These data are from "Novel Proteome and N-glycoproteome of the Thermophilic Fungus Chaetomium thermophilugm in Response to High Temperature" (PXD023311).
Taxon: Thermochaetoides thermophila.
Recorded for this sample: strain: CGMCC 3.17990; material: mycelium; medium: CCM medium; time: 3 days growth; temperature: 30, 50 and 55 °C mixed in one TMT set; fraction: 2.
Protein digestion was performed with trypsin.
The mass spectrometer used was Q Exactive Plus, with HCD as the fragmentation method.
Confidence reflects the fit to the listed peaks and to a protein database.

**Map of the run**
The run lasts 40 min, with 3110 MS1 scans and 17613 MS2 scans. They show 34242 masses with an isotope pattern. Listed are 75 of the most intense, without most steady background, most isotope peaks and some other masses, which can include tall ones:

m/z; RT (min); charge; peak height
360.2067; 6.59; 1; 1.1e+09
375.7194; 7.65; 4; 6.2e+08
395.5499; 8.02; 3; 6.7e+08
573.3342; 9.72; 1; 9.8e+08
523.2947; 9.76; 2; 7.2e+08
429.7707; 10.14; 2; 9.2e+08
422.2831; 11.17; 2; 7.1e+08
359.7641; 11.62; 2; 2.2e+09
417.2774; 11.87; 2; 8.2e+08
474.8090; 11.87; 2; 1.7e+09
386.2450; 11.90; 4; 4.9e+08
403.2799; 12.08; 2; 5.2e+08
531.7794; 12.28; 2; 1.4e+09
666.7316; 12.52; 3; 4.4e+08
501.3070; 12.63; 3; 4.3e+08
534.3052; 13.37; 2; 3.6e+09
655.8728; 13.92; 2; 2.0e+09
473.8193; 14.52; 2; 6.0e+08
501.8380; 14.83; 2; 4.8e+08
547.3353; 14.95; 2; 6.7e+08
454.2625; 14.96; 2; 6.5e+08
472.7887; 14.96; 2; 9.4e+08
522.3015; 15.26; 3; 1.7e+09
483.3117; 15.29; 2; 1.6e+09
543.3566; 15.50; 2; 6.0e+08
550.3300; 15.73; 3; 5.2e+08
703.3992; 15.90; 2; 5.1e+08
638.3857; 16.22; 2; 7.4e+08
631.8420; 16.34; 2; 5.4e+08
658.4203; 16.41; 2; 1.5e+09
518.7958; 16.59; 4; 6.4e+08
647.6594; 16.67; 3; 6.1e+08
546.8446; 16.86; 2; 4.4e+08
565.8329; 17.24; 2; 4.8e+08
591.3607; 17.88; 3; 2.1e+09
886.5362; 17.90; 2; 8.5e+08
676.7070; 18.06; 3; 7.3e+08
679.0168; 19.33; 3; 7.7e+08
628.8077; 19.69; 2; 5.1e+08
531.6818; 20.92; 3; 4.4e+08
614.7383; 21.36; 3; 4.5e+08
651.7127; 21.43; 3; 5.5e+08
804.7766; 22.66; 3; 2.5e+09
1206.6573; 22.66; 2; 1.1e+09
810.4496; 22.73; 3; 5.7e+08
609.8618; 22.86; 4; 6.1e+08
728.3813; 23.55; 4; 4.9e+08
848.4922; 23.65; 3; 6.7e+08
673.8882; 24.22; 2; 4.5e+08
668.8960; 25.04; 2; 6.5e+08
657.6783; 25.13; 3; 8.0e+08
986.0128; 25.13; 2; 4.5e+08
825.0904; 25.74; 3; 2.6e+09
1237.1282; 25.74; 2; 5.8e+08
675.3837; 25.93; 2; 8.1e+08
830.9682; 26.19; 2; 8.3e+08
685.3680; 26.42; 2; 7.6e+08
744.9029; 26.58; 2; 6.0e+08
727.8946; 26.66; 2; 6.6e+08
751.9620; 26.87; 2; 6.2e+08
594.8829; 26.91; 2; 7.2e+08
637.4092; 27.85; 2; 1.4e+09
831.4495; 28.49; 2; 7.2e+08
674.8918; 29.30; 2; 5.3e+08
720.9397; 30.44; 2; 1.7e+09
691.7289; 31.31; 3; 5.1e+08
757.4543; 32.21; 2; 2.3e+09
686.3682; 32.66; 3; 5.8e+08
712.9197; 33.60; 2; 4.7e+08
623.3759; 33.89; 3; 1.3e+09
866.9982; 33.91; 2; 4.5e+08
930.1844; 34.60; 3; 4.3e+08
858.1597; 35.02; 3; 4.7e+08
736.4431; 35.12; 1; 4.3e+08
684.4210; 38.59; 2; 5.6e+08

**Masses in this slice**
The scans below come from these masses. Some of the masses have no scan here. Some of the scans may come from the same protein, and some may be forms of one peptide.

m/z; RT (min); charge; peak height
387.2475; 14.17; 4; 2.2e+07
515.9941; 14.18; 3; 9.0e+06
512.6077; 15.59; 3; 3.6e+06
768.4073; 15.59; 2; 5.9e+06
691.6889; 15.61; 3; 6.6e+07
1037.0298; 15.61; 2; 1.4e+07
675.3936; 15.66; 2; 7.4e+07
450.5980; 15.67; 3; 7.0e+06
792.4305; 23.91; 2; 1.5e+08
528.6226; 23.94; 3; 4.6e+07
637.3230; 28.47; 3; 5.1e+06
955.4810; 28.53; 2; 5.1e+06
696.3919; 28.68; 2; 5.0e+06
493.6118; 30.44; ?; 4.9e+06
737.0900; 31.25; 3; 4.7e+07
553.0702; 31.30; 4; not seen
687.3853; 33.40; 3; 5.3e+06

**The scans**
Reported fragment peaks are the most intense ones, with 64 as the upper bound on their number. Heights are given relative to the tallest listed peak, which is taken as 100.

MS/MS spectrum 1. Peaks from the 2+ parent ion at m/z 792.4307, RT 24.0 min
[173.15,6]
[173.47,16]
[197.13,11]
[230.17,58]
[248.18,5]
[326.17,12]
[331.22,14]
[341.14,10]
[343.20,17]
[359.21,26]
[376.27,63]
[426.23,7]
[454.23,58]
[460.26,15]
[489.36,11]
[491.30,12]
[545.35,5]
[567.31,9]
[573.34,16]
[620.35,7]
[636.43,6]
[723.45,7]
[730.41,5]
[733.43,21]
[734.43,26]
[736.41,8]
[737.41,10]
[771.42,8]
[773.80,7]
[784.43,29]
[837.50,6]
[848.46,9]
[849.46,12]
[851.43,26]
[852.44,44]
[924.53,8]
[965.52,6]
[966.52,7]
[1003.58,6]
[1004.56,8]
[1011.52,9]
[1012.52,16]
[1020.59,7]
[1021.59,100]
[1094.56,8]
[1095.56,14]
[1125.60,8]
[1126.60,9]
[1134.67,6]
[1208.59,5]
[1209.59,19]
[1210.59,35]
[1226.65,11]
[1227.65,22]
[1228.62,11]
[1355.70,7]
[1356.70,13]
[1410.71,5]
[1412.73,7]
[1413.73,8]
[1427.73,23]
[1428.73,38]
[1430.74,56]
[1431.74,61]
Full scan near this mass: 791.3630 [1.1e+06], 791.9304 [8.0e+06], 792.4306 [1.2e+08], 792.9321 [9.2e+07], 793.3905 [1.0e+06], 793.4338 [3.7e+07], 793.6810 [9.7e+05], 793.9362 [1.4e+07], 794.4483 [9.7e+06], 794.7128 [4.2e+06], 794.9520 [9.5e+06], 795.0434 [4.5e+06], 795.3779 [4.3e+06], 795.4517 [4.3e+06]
Annotated peaks: [(376.27, "y1 +K[TMT6plex]"), (491.30, "y2 +D"), (620.35, "y3 +E"), (733.43, "y4 +L"), (848.46, "y5 +D"), (1011.52, "y6 +Y"), (359.21, "b1 +[TMT6plex]-E"), (460.26, "b2 +T"), (573.34, "b3 +L"), (736.41, "b4 +Y"), (851.43, "b5 +D"), (1208.59, "b8 +LED"), (331.22, "a1"), (545.35, "a3"), (230.17, "cleaved tag")]
Leading candidate: [TMT6plex]-ETLYDLEDK[TMT6plex] (99%)
From: Serine hydroxymethyltransferase (CTHT_0016310, G0S282, Chaetomium thermophilum)

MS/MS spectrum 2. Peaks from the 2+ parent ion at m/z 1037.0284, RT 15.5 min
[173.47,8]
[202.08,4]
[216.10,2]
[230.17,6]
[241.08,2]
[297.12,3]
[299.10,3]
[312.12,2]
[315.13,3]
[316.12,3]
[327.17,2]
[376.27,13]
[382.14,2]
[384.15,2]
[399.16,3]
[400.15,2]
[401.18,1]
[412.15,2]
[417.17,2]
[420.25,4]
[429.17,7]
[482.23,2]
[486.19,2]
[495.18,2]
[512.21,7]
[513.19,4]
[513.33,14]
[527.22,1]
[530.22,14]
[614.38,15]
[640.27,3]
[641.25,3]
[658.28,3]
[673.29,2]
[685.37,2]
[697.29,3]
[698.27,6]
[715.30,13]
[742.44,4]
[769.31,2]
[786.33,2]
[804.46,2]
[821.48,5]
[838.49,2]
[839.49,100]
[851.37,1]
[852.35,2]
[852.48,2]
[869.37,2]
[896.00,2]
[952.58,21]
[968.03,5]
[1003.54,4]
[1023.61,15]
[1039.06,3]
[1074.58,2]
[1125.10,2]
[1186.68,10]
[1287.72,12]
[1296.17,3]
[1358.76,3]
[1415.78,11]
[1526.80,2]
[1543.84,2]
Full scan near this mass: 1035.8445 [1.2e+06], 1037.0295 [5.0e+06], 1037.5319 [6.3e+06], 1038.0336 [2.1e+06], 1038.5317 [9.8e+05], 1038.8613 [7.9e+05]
Annotated peaks: [(376.27, "y1 +K[TMT6plex]"), (513.33, "y2 +H"), (614.38, "y3 +T"), (742.44, "y4 +Q"), (839.49, "y5 +P"), (952.58, "y6 +L"), (1023.61, "y7 +A"), (1186.68, "y8 +Y"), (1287.72, "y9 +T"), (1358.76, "y10 +A"), (1415.78, "y11 +G"), (1543.84, "y12 +Q"), (315.13, "b3 +[Acetyl]-ASN"), (429.17, "b4 +N"), (530.22, "b5 +T"), (658.28, "b6 +Q"), (715.30, "b7 +G"), (786.33, "b8 +A"), (821.48, "y5-H2O"), (1526.80, "y12-NH3"), (297.12, "b3-H2O"), (412.15, "b4-NH3"), (512.21, "b5-H2O"), (513.19, "b5-NH3"), (640.27, "b6-H2O"), (641.25, "b6-NH3"), (697.29, "b7-H2O"), (698.27, "b7-NH3"), (769.31, "b8-NH3"), (869.37, "b9-H2O"), (401.18, "a4"), (202.08, "internal-SN"), (216.10, "internal-NT"), (316.12, "internal-SNN"), (327.17, "internal-PQT"), (417.17, "internal-SNNT"), (230.17, "cleaved tag")]
Leading candidate: [Acetyl]-ASNNTQGATYALPQTHK[TMT6plex] (99%)
From: Serine hydroxymethyltransferase (CTHT_0016310, G0S282, Chaetomium thermophilum)

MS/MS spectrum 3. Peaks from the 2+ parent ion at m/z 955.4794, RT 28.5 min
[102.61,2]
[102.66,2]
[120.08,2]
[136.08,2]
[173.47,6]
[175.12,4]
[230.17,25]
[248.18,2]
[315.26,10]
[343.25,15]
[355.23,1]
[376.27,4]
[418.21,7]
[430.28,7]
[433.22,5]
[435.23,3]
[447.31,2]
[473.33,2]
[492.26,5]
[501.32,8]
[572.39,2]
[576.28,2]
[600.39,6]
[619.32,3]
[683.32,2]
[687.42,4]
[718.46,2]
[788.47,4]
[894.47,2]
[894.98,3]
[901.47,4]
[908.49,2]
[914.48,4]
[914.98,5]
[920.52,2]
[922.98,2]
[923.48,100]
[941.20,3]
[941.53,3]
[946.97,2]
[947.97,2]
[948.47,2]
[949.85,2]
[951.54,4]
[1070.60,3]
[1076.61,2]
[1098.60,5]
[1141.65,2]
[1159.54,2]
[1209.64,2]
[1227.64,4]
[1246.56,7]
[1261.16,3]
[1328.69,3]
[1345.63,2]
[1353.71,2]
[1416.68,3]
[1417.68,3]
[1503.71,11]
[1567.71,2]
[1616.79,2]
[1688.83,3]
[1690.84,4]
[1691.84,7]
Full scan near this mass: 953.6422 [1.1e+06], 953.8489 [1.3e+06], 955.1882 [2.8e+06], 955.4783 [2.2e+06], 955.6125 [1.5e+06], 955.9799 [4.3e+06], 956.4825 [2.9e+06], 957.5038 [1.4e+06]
Annotated peaks: [(175.12, "y1 +R"), (435.23, "y3 +PY"), (683.32, "y5 +TM[Oxidation]"), (1567.71, "y13"), (343.25, "b1 +[TMT6plex]-I"), (430.28, "b2 +S"), (501.32, "b3 +A"), (600.39, "b4 +V"), (687.42, "b5 +S"), (788.47, "b6 +T"), (951.54, "b7 +Y"), (1098.60, "b8 +F"), (1227.64, "b9 +E"), (1328.69, "b10 +T"), (418.21, "y3-NH3"), (619.32, "y5-CH4SO"), (1159.54, "y9-CH4SO"), (1246.56, "y10-CH4SO"), (1416.68, "y12-CH4SO"), (1503.71, "y13-CH4SO"), (1209.64, "b9-H2O"), (315.26, "a1"), (473.33, "a3"), (572.39, "a4"), (1070.60, "a8"), (923.48, "parent-CH4SO(2+)"), (946.97, "parent-NH3(2+)"), (120.08, "imm. F"), (136.08, "imm. Y"), (230.17, "cleaved tag"), (1417.68, "y12-CH4SO isotope")]
Leading candidate: [TMT6plex]-ISAVSTYFETM[Oxidation]PYR (99%)
From: Serine hydroxymethyltransferase (CTHT_0016310, G0S282, Chaetomium thermophilum)

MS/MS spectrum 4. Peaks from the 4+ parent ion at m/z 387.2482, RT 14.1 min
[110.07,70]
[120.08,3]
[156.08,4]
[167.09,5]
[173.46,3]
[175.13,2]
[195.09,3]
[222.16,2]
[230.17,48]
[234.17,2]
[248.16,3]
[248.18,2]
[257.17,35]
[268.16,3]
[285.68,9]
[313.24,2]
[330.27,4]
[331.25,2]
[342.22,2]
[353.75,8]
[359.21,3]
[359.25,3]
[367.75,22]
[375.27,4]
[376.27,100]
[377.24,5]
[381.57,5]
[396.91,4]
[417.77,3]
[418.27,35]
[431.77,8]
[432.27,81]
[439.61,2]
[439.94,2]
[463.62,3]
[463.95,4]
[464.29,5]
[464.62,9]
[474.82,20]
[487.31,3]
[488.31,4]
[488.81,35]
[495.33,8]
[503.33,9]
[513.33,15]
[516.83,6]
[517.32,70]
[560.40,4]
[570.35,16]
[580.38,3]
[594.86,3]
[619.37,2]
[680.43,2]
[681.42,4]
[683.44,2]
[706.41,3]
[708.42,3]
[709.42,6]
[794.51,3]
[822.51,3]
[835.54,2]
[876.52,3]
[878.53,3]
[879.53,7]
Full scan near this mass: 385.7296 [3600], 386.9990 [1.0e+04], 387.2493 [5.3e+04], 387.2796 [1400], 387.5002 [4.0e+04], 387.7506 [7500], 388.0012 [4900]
Annotated peaks: [(376.27, "y1 +K[TMT6plex]"), (513.33, "y2 +H"), (257.17, "y2(2+)"), (570.35, "y3 +G"), (285.68, "y3(2+)"), (683.44, "y4 +L"), (342.22, "y4(2+)"), (377.24, "b1 +[TMT6plex]-F"), (367.75, "b2(2+) +K[TMT6plex]"), (432.27, "b3(2+) +E"), (488.81, "b4(2+) +L"), (517.32, "b5(2+) +G"), (359.25, "y1-NH3"), (835.54, "a3"), (167.09, "internal-GH-CO"), (195.09, "internal-GH"), (487.31, "internal-K[TMT6plex]E"), (110.07, "imm. H"), (120.08, "imm. F"), (230.17, "cleaved tag")]
Leading candidate: [TMT6plex]-FK[TMT6plex]ELGHK[TMT6plex] (99%)
From: Serine hydroxymethyltransferase (CTHT_0016310, G0S282, Chaetomium thermophilum)

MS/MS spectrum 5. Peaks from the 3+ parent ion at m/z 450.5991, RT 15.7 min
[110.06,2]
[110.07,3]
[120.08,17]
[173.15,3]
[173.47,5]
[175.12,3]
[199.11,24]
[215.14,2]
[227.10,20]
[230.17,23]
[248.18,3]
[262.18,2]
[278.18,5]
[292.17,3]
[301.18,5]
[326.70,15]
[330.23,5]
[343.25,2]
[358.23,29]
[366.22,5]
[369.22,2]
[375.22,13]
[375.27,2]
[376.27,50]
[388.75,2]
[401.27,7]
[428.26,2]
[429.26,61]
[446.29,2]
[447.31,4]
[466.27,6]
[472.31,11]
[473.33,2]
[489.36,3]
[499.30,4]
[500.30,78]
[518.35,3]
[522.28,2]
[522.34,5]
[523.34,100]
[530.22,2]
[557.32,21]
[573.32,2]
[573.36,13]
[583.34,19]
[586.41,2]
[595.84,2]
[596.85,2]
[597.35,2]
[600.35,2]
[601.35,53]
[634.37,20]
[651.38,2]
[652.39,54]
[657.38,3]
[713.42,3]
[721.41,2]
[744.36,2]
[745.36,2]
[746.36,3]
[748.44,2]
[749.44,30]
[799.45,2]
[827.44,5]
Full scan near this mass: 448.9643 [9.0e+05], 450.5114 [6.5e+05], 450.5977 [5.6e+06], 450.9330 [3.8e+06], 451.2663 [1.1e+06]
Annotated peaks: [(376.27, "y1 +K[TMT6plex]"), (523.34, "y2 +F"), (262.18, "y2(2+)"), (652.39, "y3 +E"), (749.44, "y4 +P"), (375.22, "y4(2+)"), (358.23, "b1 +[TMT6plex]-Q"), (429.26, "b2 +A"), (500.30, "b3 +A"), (601.35, "b4 +T"), (827.44, "b6 +PE"), (634.37, "y3-H2O"), (366.22, "y4-H2O(2+)"), (583.34, "b4-H2O"), (330.23, "a1"), (401.27, "a2"), (472.31, "a3"), (573.36, "a4"), (799.45, "a6"), (199.11, "internal-TP"), (227.10, "internal-PE"), (120.08, "imm. F"), (230.17, "cleaved tag")]
Leading candidate: [TMT6plex]-QAATPEFK[TMT6plex] (99%)
From: Serine hydroxymethyltransferase (CTHT_0016310, G0S282, Chaetomium thermophilum)

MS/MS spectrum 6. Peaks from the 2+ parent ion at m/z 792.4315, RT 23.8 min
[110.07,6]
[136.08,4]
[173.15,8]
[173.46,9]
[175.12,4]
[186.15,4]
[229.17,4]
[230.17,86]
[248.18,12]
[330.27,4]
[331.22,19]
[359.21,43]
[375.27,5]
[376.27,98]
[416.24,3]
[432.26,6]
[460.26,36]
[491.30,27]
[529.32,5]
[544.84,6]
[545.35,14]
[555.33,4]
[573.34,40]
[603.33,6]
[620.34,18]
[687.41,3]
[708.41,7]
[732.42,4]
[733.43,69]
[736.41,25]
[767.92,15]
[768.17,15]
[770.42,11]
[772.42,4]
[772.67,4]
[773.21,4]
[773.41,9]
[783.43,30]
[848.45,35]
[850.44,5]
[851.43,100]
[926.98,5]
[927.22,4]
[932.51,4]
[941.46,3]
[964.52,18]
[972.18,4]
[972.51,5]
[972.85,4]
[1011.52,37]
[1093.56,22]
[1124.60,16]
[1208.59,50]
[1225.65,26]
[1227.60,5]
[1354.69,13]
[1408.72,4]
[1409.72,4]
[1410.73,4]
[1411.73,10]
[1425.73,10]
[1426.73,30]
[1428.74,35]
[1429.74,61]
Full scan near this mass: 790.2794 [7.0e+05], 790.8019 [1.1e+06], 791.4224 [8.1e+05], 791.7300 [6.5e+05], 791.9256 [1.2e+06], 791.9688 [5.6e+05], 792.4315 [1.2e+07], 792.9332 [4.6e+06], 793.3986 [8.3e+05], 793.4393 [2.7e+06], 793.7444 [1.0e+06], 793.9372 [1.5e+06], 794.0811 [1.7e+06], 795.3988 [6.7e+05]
The same precursor as scan 1 and at about the same time. The peaks in common include that scan's b5, b8, y1, y2, y3, y4, y5 and y6.
Annotated peaks: [(376.27, "y1 +K[TMT6plex]"), (491.30, "y2 +D"), (620.34, "y3 +E"), (733.43, "y4 +L"), (848.45, "y5 +D"), (1011.52, "y6 +Y"), (1124.60, "y7 +L"), (1225.65, "y8 +T"), (359.21, "b1 +[TMT6plex]-E"), (460.26, "b2 +T"), (573.34, "b3 +L"), (736.41, "b4 +Y"), (851.43, "b5 +D"), (964.52, "b6 +L"), (1093.56, "b7 +E"), (1208.59, "b8 +D"), (555.33, "b3-H2O"), (331.22, "a1"), (432.26, "a2"), (545.35, "a3"), (708.41, "a4"), (783.43, "parent-H2O(2+)"), (136.08, "imm. Y"), (230.17, "cleaved tag")]
Leading candidate: [TMT6plex]-ETLYDLEDK[TMT6plex] (99%)
From: Serine hydroxymethyltransferase (CTHT_0016310, G0S282, Chaetomium thermophilum)

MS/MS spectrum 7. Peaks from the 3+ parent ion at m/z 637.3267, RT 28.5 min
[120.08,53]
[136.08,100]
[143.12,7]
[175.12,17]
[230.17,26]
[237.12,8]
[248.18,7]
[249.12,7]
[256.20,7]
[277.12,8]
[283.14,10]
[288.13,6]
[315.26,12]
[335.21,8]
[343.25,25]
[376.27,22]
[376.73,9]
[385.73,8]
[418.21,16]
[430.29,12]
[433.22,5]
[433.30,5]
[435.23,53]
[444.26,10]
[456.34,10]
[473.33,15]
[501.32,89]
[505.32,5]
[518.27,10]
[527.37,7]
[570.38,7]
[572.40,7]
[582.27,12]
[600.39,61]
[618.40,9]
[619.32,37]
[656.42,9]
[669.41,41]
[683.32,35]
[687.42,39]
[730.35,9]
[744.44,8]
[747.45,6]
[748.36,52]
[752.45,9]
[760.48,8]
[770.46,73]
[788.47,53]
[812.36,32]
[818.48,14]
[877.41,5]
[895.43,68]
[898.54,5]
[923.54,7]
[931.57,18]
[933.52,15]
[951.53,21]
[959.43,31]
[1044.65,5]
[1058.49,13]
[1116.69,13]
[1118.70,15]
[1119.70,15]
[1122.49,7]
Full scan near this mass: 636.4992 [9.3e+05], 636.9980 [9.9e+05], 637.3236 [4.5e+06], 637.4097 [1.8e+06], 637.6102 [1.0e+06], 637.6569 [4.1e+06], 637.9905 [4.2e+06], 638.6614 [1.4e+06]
The same neutral mass as scan 3, in a different charge state and at about the same time. Shared peaks include that scan's b3, b4, b5, b6, b7, y1, y3 and y5.
Annotated peaks: [(175.12, "y1 +R"), (435.23, "y3 +PY"), (582.27, "y4 +M[Oxidation]"), (683.32, "y5 +T"), (812.36, "y6 +E"), (959.43, "y7 +F"), (1122.49, "y8 +Y"), (343.25, "b1 +[TMT6plex]-I"), (430.29, "b2 +S"), (501.32, "b3 +A"), (600.39, "b4 +V"), (687.42, "b5 +S"), (788.47, "b6 +T"), (951.53, "b7 +Y"), (418.21, "y3-NH3"), (518.27, "y4-CH4SO"), (619.32, "y5-CH4SO"), (748.36, "y6-CH4SO"), (895.43, "y7-CH4SO"), (1058.49, "y8-CH4SO"), (669.41, "b5-H2O"), (770.46, "b6-H2O"), (933.52, "b7-H2O"), (315.26, "a1"), (473.33, "a3"), (572.40, "a4"), (760.48, "a6"), (923.54, "a7"), (249.12, "internal-FE-CO"), (277.12, "internal-FE"), (120.08, "imm. F"), (136.08, "imm. Y"), (230.17, "cleaved tag")]
Leading candidate: [TMT6plex]-ISAVSTYFETM[Oxidation]PYR (90%)
From: Serine hydroxymethyltransferase (CTHT_0016310, G0S282, Chaetomium thermophilum)

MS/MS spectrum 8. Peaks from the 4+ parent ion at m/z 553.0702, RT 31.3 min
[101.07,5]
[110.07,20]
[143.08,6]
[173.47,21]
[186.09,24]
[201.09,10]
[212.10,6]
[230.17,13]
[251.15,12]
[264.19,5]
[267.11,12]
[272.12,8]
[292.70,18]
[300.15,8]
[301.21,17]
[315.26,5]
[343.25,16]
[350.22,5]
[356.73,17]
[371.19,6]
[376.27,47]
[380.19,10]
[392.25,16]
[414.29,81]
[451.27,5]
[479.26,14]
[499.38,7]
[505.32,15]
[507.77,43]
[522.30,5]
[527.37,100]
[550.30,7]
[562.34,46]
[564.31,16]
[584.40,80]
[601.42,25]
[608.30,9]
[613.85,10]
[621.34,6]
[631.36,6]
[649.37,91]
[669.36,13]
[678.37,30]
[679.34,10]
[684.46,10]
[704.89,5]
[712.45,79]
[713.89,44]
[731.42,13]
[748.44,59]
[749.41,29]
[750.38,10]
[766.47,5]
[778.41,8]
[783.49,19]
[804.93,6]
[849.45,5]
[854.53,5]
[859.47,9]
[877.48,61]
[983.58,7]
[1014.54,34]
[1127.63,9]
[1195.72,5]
Annotated peaks: [(376.27, "y1 +K[TMT6plex]"), (505.32, "y2 +E"), (562.34, "y3 +G"), (649.37, "y4 +S"), (748.44, "y5 +V"), (877.48, "y6 +E"), (1014.54, "y7 +H"), (507.77, "y7(2+)"), (1127.63, "y8 +L"), (564.31, "y8(2+)"), (613.85, "y9(2+) +V"), (678.37, "y10(2+) +E"), (713.89, "y11(2+) +A"), (749.41, "y12(2+) +A"), (343.25, "b1 +[TMT6plex]-I"), (414.29, "b2 +A"), (527.37, "b3 +L"), (584.40, "b4 +G"), (712.45, "b5 +Q"), (783.49, "b6 +A"), (854.53, "b7 +A"), (983.58, "b8 +E"), (1195.72, "b10 +VL"), (731.42, "b12(2+) +HE"), (631.36, "y4-H2O"), (859.47, "y6-H2O"), (669.36, "y10-H2O(2+)"), (704.89, "y11-H2O(2+)"), (804.93, "y13-NH3(2+)"), (766.47, "b6-NH3"), (315.26, "a1"), (499.38, "a3"), (684.46, "a5"), (143.08, "internal-AA"), (186.09, "internal-GQ"), (201.09, "internal-AE"), (251.15, "internal-LH"), (267.11, "internal-HE"), (272.12, "internal-AAE"), (300.15, "internal-AEV"), (350.22, "internal-VLH"), (371.19, "internal-AAEV"), (380.19, "internal-LHE"), (479.26, "internal-EVLH"), (101.07, "imm. Q"), (110.07, "imm. H"), (230.17, "cleaved tag")]
Leading candidate: [TMT6plex]-IALGQAAEVLHEVSGEK[TMT6plex] (99%)
From: Coatomer subunit epsilon (CTHT_0052450, G0SDN9, Chaetomium thermophilum)

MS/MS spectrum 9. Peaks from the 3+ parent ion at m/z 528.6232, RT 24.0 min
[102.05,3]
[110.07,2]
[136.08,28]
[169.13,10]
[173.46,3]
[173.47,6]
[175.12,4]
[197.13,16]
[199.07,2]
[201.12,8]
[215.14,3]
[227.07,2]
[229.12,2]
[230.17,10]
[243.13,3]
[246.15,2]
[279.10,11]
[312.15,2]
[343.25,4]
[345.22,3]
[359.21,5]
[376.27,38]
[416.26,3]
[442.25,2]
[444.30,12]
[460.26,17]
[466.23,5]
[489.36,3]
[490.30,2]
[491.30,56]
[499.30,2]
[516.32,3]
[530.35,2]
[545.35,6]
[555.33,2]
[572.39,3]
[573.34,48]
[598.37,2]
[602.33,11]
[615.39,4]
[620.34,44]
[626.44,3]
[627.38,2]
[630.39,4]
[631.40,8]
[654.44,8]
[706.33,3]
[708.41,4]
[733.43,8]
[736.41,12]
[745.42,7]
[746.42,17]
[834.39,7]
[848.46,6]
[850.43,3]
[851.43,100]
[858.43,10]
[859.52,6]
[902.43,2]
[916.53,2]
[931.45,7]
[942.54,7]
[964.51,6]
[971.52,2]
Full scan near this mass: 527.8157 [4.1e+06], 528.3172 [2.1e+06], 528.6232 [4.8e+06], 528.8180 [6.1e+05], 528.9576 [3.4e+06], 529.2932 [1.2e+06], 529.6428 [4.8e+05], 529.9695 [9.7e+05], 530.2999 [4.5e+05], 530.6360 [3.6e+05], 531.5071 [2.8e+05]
Same neutral mass as scan 6, at another charge and at about the same time. Recurring here: that scan's b4, b5, b6, y1, y2, y3, y4 and y5.
Annotated peaks: [(376.27, "y1 +K[TMT6plex]"), (491.30, "y2 +D"), (246.15, "y2(2+)"), (620.34, "y3 +E"), (733.43, "y4 +L"), (848.46, "y5 +D"), (359.21, "b1 +[TMT6plex]-E"), (460.26, "b2 +T"), (573.34, "b3 +L"), (736.41, "b4 +Y"), (851.43, "b5 +D"), (964.51, "b6 +L"), (602.33, "y3-H2O"), (442.25, "b2-H2O"), (555.33, "b3-H2O"), (545.35, "a3"), (708.41, "a4"), (197.13, "internal-TL-H2O"), (201.12, "internal-DL-CO"), (215.14, "internal-TL"), (229.12, "internal-DL"), (243.13, "internal-LE"), (279.10, "internal-YD"), (102.05, "imm. E"), (136.08, "imm. Y"), (230.17, "cleaved tag")]
Leading candidate: [TMT6plex]-ETLYDLEDK[TMT6plex] (99%)
From: Serine hydroxymethyltransferase (CTHT_0016310, G0S282, Chaetomium thermophilum)

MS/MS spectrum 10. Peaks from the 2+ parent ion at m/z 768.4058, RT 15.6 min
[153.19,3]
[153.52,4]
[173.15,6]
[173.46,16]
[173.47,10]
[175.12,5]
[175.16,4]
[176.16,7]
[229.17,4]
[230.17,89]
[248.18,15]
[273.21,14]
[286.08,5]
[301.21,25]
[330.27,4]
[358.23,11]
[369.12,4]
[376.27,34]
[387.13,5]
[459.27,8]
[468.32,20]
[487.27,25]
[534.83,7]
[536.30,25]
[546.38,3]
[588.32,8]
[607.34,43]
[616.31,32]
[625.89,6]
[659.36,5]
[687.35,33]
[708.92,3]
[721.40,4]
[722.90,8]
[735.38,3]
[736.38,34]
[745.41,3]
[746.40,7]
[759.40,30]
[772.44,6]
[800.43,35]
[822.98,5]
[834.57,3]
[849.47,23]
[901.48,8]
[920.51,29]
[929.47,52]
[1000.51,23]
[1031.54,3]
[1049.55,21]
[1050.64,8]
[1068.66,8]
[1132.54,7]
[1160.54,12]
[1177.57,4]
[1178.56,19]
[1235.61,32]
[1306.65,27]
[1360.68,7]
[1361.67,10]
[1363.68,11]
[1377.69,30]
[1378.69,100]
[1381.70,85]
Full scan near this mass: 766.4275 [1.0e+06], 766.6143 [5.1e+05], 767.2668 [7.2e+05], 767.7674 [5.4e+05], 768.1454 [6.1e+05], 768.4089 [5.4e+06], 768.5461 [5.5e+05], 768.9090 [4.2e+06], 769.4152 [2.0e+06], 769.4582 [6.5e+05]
Annotated peaks: [(376.27, "y1 +K[TMT6plex]"), (536.30, "y2 +C[Carbamidomethyl]"), (607.34, "y3 +A"), (736.38, "y4 +E"), (849.47, "y5 +L"), (920.51, "y6 +A"), (1049.55, "y7 +E"), (1235.61, "y9 +GE"), (301.21, "b1 +[TMT6plex]-A"), (358.23, "b2 +G"), (487.27, "b3 +E"), (616.31, "b4 +E"), (687.35, "b5 +A"), (800.43, "b6 +L"), (929.47, "b7 +E"), (1000.51, "b8 +A"), (1160.54, "b9 +C[Carbamidomethyl]"), (1031.54, "y7-H2O"), (273.21, "a1"), (459.27, "a3"), (588.32, "a4"), (659.36, "a5"), (772.44, "a6"), (901.48, "a7"), (759.40, "parent-H2O(2+)"), (230.17, "cleaved tag")]
Leading candidate: [TMT6plex]-AGEEALEAC[Carbamidomethyl]K[TMT6plex] (99%)
From: Molybdopterin synthase catalytic subunit (cnxH, G0S1M5, Chaetomium thermophilum)

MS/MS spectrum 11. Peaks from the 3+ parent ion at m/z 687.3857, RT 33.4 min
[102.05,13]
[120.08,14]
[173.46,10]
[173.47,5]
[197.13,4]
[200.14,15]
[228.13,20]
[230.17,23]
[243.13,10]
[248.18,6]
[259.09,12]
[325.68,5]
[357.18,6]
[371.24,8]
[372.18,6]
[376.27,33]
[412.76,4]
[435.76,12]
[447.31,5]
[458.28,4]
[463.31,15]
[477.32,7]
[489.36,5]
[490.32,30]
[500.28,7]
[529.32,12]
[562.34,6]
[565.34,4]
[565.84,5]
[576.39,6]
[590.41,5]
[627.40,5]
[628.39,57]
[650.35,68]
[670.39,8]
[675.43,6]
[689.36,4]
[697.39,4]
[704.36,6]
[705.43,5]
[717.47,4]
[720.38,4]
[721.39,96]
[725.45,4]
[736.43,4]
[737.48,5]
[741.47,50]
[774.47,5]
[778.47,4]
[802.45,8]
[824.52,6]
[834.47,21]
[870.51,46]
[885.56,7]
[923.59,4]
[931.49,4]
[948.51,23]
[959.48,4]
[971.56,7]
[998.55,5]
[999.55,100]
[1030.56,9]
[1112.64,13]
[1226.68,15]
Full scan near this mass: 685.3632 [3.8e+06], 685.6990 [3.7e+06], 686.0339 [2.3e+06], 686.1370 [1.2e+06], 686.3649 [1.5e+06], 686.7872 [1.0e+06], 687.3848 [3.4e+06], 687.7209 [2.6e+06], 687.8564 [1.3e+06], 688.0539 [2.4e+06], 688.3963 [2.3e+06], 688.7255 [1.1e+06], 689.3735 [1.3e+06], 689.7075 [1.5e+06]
Annotated peaks: [(376.27, "y1 +K[TMT6plex]"), (490.32, "y2 +N"), (650.35, "y3 +C[Carbamidomethyl]"), (325.68, "y3(2+)"), (721.39, "y4 +A"), (834.47, "y5 +I"), (948.51, "y6 +N"), (458.28, "b2 +[TMT6plex]-VE"), (529.32, "b3 +A"), (628.39, "b4 +V"), (741.47, "b5 +L"), (870.51, "b6 +E"), (999.55, "b7 +Q[Deamidated]"), (1112.64, "b8 +I"), (1226.68, "b9 +N"), (704.36, "y4-NH3"), (931.49, "y6-NH3"), (971.56, "a7"), (200.14, "internal-IN-CO"), (228.13, "internal-IN"), (243.13, "internal-LE"), (259.09, "internal-EQ[Deamidated]"), (357.18, "internal-Q[Deamidated]IN"), (372.18, "internal-LEQ[Deamidated]"), (102.05, "imm. E"), (230.17, "cleaved tag")]
Leading candidate: [TMT6plex]-VEAVLEQ[Deamidated]INIAC[Carbamidomethyl]NK[TMT6plex] (99%)
From: Serine hydroxymethyltransferase (CTHT_0016310, G0S282, Chaetomium thermophilum)

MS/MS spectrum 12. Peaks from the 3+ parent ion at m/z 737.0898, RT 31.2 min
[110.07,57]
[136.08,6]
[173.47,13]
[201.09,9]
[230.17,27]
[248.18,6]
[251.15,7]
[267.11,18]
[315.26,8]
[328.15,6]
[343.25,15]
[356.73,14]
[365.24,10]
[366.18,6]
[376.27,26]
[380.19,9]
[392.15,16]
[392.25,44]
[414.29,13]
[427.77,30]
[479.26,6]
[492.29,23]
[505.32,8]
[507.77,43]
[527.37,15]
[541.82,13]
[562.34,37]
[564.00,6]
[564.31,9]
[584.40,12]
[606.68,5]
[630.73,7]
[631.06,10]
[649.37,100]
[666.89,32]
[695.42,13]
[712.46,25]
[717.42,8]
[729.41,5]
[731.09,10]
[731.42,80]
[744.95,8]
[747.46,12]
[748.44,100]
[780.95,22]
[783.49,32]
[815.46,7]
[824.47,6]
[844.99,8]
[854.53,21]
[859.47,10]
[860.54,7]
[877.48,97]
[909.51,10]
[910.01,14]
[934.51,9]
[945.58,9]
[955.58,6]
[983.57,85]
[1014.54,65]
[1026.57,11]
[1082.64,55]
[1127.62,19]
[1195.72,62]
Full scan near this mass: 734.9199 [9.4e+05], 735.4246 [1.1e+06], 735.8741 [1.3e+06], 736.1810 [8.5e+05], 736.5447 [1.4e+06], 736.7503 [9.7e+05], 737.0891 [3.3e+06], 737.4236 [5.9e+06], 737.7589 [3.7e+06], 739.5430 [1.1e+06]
The same neutral mass as scan 8, in a different charge state and at about the same time. Shared peaks include that scan's y3, y4, y5, y6, y7, y7(2+), y8 and y8(2+).
Annotated peaks: [(376.27, "y1 +K[TMT6plex]"), (505.32, "y2 +E"), (562.34, "y3 +G"), (649.37, "y4 +S"), (748.44, "y5 +V"), (877.48, "y6 +E"), (1014.54, "y7 +H"), (507.77, "y7(2+)"), (1127.62, "y8 +L"), (564.31, "y8(2+)"), (343.25, "b1 +[TMT6plex]-I"), (414.29, "b2 +A"), (527.37, "b3 +L"), (584.40, "b4 +G"), (712.46, "b5 +Q"), (783.49, "b6 +A"), (854.53, "b7 +A"), (983.57, "b8 +E"), (1082.64, "b9 +V"), (1195.72, "b10 +L"), (666.89, "b11(2+) +H"), (731.42, "b12(2+) +E"), (780.95, "b13(2+) +V"), (824.47, "b14(2+) +S"), (859.47, "y6-H2O"), (815.46, "b14-H2O(2+)"), (315.26, "a1"), (955.58, "a8"), (731.09, "parent-H2O(3+)"), (201.09, "internal-AE"), (251.15, "internal-LH"), (267.11, "internal-HE"), (366.18, "internal-HEV"), (380.19, "internal-LHE"), (479.26, "internal-EVLH"), (110.07, "imm. H"), (230.17, "cleaved tag")]
Leading candidate: [TMT6plex]-IALGQAAEVLHEVSGEK[TMT6plex] (99%)
From: Coatomer subunit epsilon (CTHT_0052450, G0SDN9, Chaetomium thermophilum)

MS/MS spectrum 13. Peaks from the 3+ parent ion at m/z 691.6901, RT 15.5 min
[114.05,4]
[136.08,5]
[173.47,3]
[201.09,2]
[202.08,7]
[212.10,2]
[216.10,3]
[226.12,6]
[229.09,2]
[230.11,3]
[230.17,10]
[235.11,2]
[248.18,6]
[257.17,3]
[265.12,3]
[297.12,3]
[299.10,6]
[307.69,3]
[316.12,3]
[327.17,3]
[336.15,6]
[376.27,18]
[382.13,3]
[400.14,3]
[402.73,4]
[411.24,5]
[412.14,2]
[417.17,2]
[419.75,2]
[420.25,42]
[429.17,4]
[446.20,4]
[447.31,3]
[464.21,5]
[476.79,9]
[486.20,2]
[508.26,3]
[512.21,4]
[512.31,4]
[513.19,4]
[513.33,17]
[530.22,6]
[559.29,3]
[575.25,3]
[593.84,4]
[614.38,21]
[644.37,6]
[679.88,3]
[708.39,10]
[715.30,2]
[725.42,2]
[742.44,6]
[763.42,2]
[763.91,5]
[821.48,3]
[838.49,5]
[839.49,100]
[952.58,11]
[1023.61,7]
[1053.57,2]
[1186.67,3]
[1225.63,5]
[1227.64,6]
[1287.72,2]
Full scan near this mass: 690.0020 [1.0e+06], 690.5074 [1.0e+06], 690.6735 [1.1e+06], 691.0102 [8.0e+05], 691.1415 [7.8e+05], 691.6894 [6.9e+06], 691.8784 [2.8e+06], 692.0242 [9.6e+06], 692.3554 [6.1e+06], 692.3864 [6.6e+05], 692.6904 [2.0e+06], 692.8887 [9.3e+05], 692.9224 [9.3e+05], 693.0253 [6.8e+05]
Same neutral mass as scan 2, in a different charge state and at about the same time. The peaks in common include that scan's y2, y3, y4, y5, y6, y7, y8 and y9.
Annotated peaks: [(376.27, "y1 +K[TMT6plex]"), (513.33, "y2 +H"), (257.17, "y2(2+)"), (614.38, "y3 +T"), (307.69, "y3(2+)"), (742.44, "y4 +Q"), (839.49, "y5 +P"), (420.25, "y5(2+)"), (952.58, "y6 +L"), (476.79, "y6(2+)"), (1023.61, "y7 +A"), (512.31, "y7(2+)"), (1186.67, "y8 +Y"), (593.84, "y8(2+)"), (1287.72, "y9 +T"), (644.37, "y9(2+)"), (679.88, "y10(2+) +A"), (708.39, "y11(2+) +G"), (114.05, "b1 +[Acetyl]-A"), (201.09, "b2 +S"), (429.17, "b4 +NN"), (530.22, "b5 +T"), (715.30, "b7 +QG"), (725.42, "y4-NH3"), (821.48, "y5-H2O"), (411.24, "y5-H2O(2+)"), (763.42, "y12-H2O(2+)"), (763.91, "y12-NH3(2+)"), (297.12, "b3-H2O"), (412.14, "b4-NH3"), (512.21, "b5-H2O"), (513.19, "b5-NH3"), (202.08, "internal-SN"), (212.10, "internal-TQ-H2O"), (216.10, "internal-NT"), (226.12, "internal-PQ"), (229.09, "internal-NN"), (230.11, "internal-TQ"), (235.11, "internal-YA"), (265.12, "internal-TY"), (316.12, "internal-SNN"), (327.17, "internal-PQT"), (336.15, "internal-ATY"), (417.17, "internal-SNNT"), (136.08, "imm. Y"), (230.17, "cleaved tag")]
Leading candidate: [Acetyl]-ASNNTQGATYALPQTHK[TMT6plex] (99%)
From: Serine hydroxymethyltransferase (CTHT_0016310, G0S282, Chaetomium thermophilum)

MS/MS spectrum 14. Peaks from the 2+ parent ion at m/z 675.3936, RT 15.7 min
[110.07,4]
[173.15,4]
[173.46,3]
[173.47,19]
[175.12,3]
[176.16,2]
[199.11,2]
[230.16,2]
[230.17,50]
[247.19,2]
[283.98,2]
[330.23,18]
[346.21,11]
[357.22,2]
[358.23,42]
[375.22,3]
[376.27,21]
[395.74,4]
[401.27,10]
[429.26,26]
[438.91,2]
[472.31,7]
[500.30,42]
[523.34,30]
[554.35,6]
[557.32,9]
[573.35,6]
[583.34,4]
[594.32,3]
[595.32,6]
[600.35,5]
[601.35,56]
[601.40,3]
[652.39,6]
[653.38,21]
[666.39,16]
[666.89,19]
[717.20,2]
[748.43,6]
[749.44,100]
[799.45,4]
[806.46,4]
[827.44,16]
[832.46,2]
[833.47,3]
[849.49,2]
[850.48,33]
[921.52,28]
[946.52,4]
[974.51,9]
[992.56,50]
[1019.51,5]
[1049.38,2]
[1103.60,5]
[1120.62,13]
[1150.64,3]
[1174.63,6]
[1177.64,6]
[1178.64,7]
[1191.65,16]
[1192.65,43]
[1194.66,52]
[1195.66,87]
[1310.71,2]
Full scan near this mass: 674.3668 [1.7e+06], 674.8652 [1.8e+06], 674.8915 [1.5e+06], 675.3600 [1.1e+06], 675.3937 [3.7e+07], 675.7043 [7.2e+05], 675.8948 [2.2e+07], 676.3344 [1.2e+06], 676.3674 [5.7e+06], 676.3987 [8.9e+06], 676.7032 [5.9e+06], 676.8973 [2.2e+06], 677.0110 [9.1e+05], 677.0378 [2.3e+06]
Same neutral mass as scan 5, at another charge and at about the same time. Recurring here: scan 5's b3, b4, b6, y1, y2, y3, y4 and y4(2+).
Annotated peaks: [(376.27, "y1 +K[TMT6plex]"), (523.34, "y2 +F"), (652.39, "y3 +E"), (749.44, "y4 +P"), (375.22, "y4(2+)"), (850.48, "y5 +T"), (921.52, "y6 +A"), (992.56, "y7 +A"), (358.23, "b1 +[TMT6plex]-Q"), (429.26, "b2 +A"), (500.30, "b3 +A"), (601.35, "b4 +T"), (827.44, "b6 +PE"), (974.51, "b7 +F"), (833.47, "y5-NH3"), (583.34, "b4-H2O"), (330.23, "a1"), (401.27, "a2"), (472.31, "a3"), (573.35, "a4"), (799.45, "a6"), (946.52, "a7"), (666.39, "parent-H2O(2+)"), (666.89, "parent-NH3(2+)"), (199.11, "internal-TP"), (230.17, "cleaved tag")]
Leading candidate: [TMT6plex]-QAATPEFK[TMT6plex] (99%)
From: Serine hydroxymethyltransferase (CTHT_0016310, G0S282, Chaetomium thermophilum)

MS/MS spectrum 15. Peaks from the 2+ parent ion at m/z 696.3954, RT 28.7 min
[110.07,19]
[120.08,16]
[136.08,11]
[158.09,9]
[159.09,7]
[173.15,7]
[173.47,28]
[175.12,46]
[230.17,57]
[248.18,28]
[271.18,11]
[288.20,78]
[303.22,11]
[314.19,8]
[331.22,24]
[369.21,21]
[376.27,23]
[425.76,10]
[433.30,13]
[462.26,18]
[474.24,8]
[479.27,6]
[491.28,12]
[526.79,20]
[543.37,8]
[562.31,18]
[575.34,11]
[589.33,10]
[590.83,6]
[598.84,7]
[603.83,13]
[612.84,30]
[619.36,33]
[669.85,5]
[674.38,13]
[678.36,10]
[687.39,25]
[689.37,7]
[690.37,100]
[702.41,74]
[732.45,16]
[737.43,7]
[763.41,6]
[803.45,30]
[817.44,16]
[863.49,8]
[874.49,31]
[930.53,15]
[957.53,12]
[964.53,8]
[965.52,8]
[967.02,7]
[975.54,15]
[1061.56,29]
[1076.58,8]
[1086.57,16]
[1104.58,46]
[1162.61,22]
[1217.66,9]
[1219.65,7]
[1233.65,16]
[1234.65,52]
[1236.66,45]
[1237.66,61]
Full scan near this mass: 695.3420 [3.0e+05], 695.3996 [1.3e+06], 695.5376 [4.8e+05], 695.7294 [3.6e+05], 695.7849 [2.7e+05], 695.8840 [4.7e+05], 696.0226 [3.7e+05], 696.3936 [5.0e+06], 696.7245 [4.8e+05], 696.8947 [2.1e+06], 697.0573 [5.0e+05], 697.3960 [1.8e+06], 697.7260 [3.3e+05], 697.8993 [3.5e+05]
Annotated peaks: [(175.12, "y1 +R"), (288.20, "y2 +I"), (589.33, "y5 +ATE"), (702.41, "y6 +I"), (817.44, "y7 +D"), (930.53, "y8 +L"), (1061.56, "y9 +M"), (331.22, "b1 +[TMT6plex]-T"), (462.26, "b2 +M"), (575.34, "b3 +L"), (690.37, "b4 +D"), (803.45, "b5 +I"), (874.49, "b6 +A"), (975.54, "b7 +T"), (1104.58, "b8 +E"), (1217.66, "b9 +I"), (158.09, "y1-NH3"), (271.18, "y2-NH3"), (957.53, "b7-H2O"), (1086.57, "b8-H2O"), (303.22, "a1"), (1076.58, "a8"), (687.39, "parent-H2O(2+)"), (230.17, "cleaved tag")]
Leading candidate: [TMT6plex]-TMLDIATEIR (90%)
From: Molybdopterin synthase catalytic subunit (cnxH, G0S1M5, Chaetomium thermophilum)

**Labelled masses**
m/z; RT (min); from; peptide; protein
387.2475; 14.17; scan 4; [TMT6plex]-FK[TMT6plex]ELGHK[TMT6plex]; Serine hydroxymethyltransferase (G0S282)
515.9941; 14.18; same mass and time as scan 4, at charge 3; [TMT6plex]-FK[TMT6plex]ELGHK[TMT6plex]; Serine hydroxymethyltransferase (G0S282)
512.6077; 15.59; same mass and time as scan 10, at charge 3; [TMT6plex]-AGEEALEAC[Carbamidomethyl]K[TMT6plex]; cnxH
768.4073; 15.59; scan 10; [TMT6plex]-AGEEALEAC[Carbamidomethyl]K[TMT6plex]; cnxH
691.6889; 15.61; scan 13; [Acetyl]-ASNNTQGATYALPQTHK[TMT6plex]; Serine hydroxymethyltransferase (G0S282)
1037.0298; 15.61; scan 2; [Acetyl]-ASNNTQGATYALPQTHK[TMT6plex]; Serine hydroxymethyltransferase (G0S282)
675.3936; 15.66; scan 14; [TMT6plex]-QAATPEFK[TMT6plex]; Serine hydroxymethyltransferase (G0S282)
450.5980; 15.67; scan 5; [TMT6plex]-QAATPEFK[TMT6plex]; Serine hydroxymethyltransferase (G0S282)
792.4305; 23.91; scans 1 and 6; [TMT6plex]-ETLYDLEDK[TMT6plex]; Serine hydroxymethyltransferase (G0S282)
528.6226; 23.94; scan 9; [TMT6plex]-ETLYDLEDK[TMT6plex]; Serine hydroxymethyltransferase (G0S282)
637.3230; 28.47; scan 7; [TMT6plex]-ISAVSTYFETM[Oxidation]PYR; Serine hydroxymethyltransferase (G0S282)
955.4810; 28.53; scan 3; [TMT6plex]-ISAVSTYFETM[Oxidation]PYR; Serine hydroxymethyltransferase (G0S282)
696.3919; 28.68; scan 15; [TMT6plex]-TMLDIATEIR; cnxH
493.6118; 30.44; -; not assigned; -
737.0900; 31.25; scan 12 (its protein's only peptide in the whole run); [TMT6plex]-IALGQAAEVLHEVSGEK[TMT6plex]; Coatomer subunit epsilon (G0SDN9) (rests on one peptide)
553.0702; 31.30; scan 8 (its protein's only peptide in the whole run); [TMT6plex]-IALGQAAEVLHEVSGEK[TMT6plex]; Coatomer subunit epsilon (G0SDN9) (rests on one peptide)
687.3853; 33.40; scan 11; [TMT6plex]-VEAVLEQ[Deamidated]INIAC[Carbamidomethyl]NK[TMT6plex]; Serine hydroxymethyltransferase (G0S282)

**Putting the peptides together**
- Scans 1, 2, 3, 4, 5, 6, 7, 9, 11, 13 and 14: 6 peptides of Serine hydroxymethyltransferase (CTHT_0016310, G0S282, Chaetomium thermophilum). These scans cover residues 2-18, 159-172, 282-290, 317-324, 341-347 and 372-385 of its 487 residues.
- Scans 10 and 15: 2 peptides of Molybdopterin synthase catalytic subunit (cnxH, G0S1M5, Chaetomium thermophilum). These scans cover residues 85-94 and 133-142 of its 176 residues.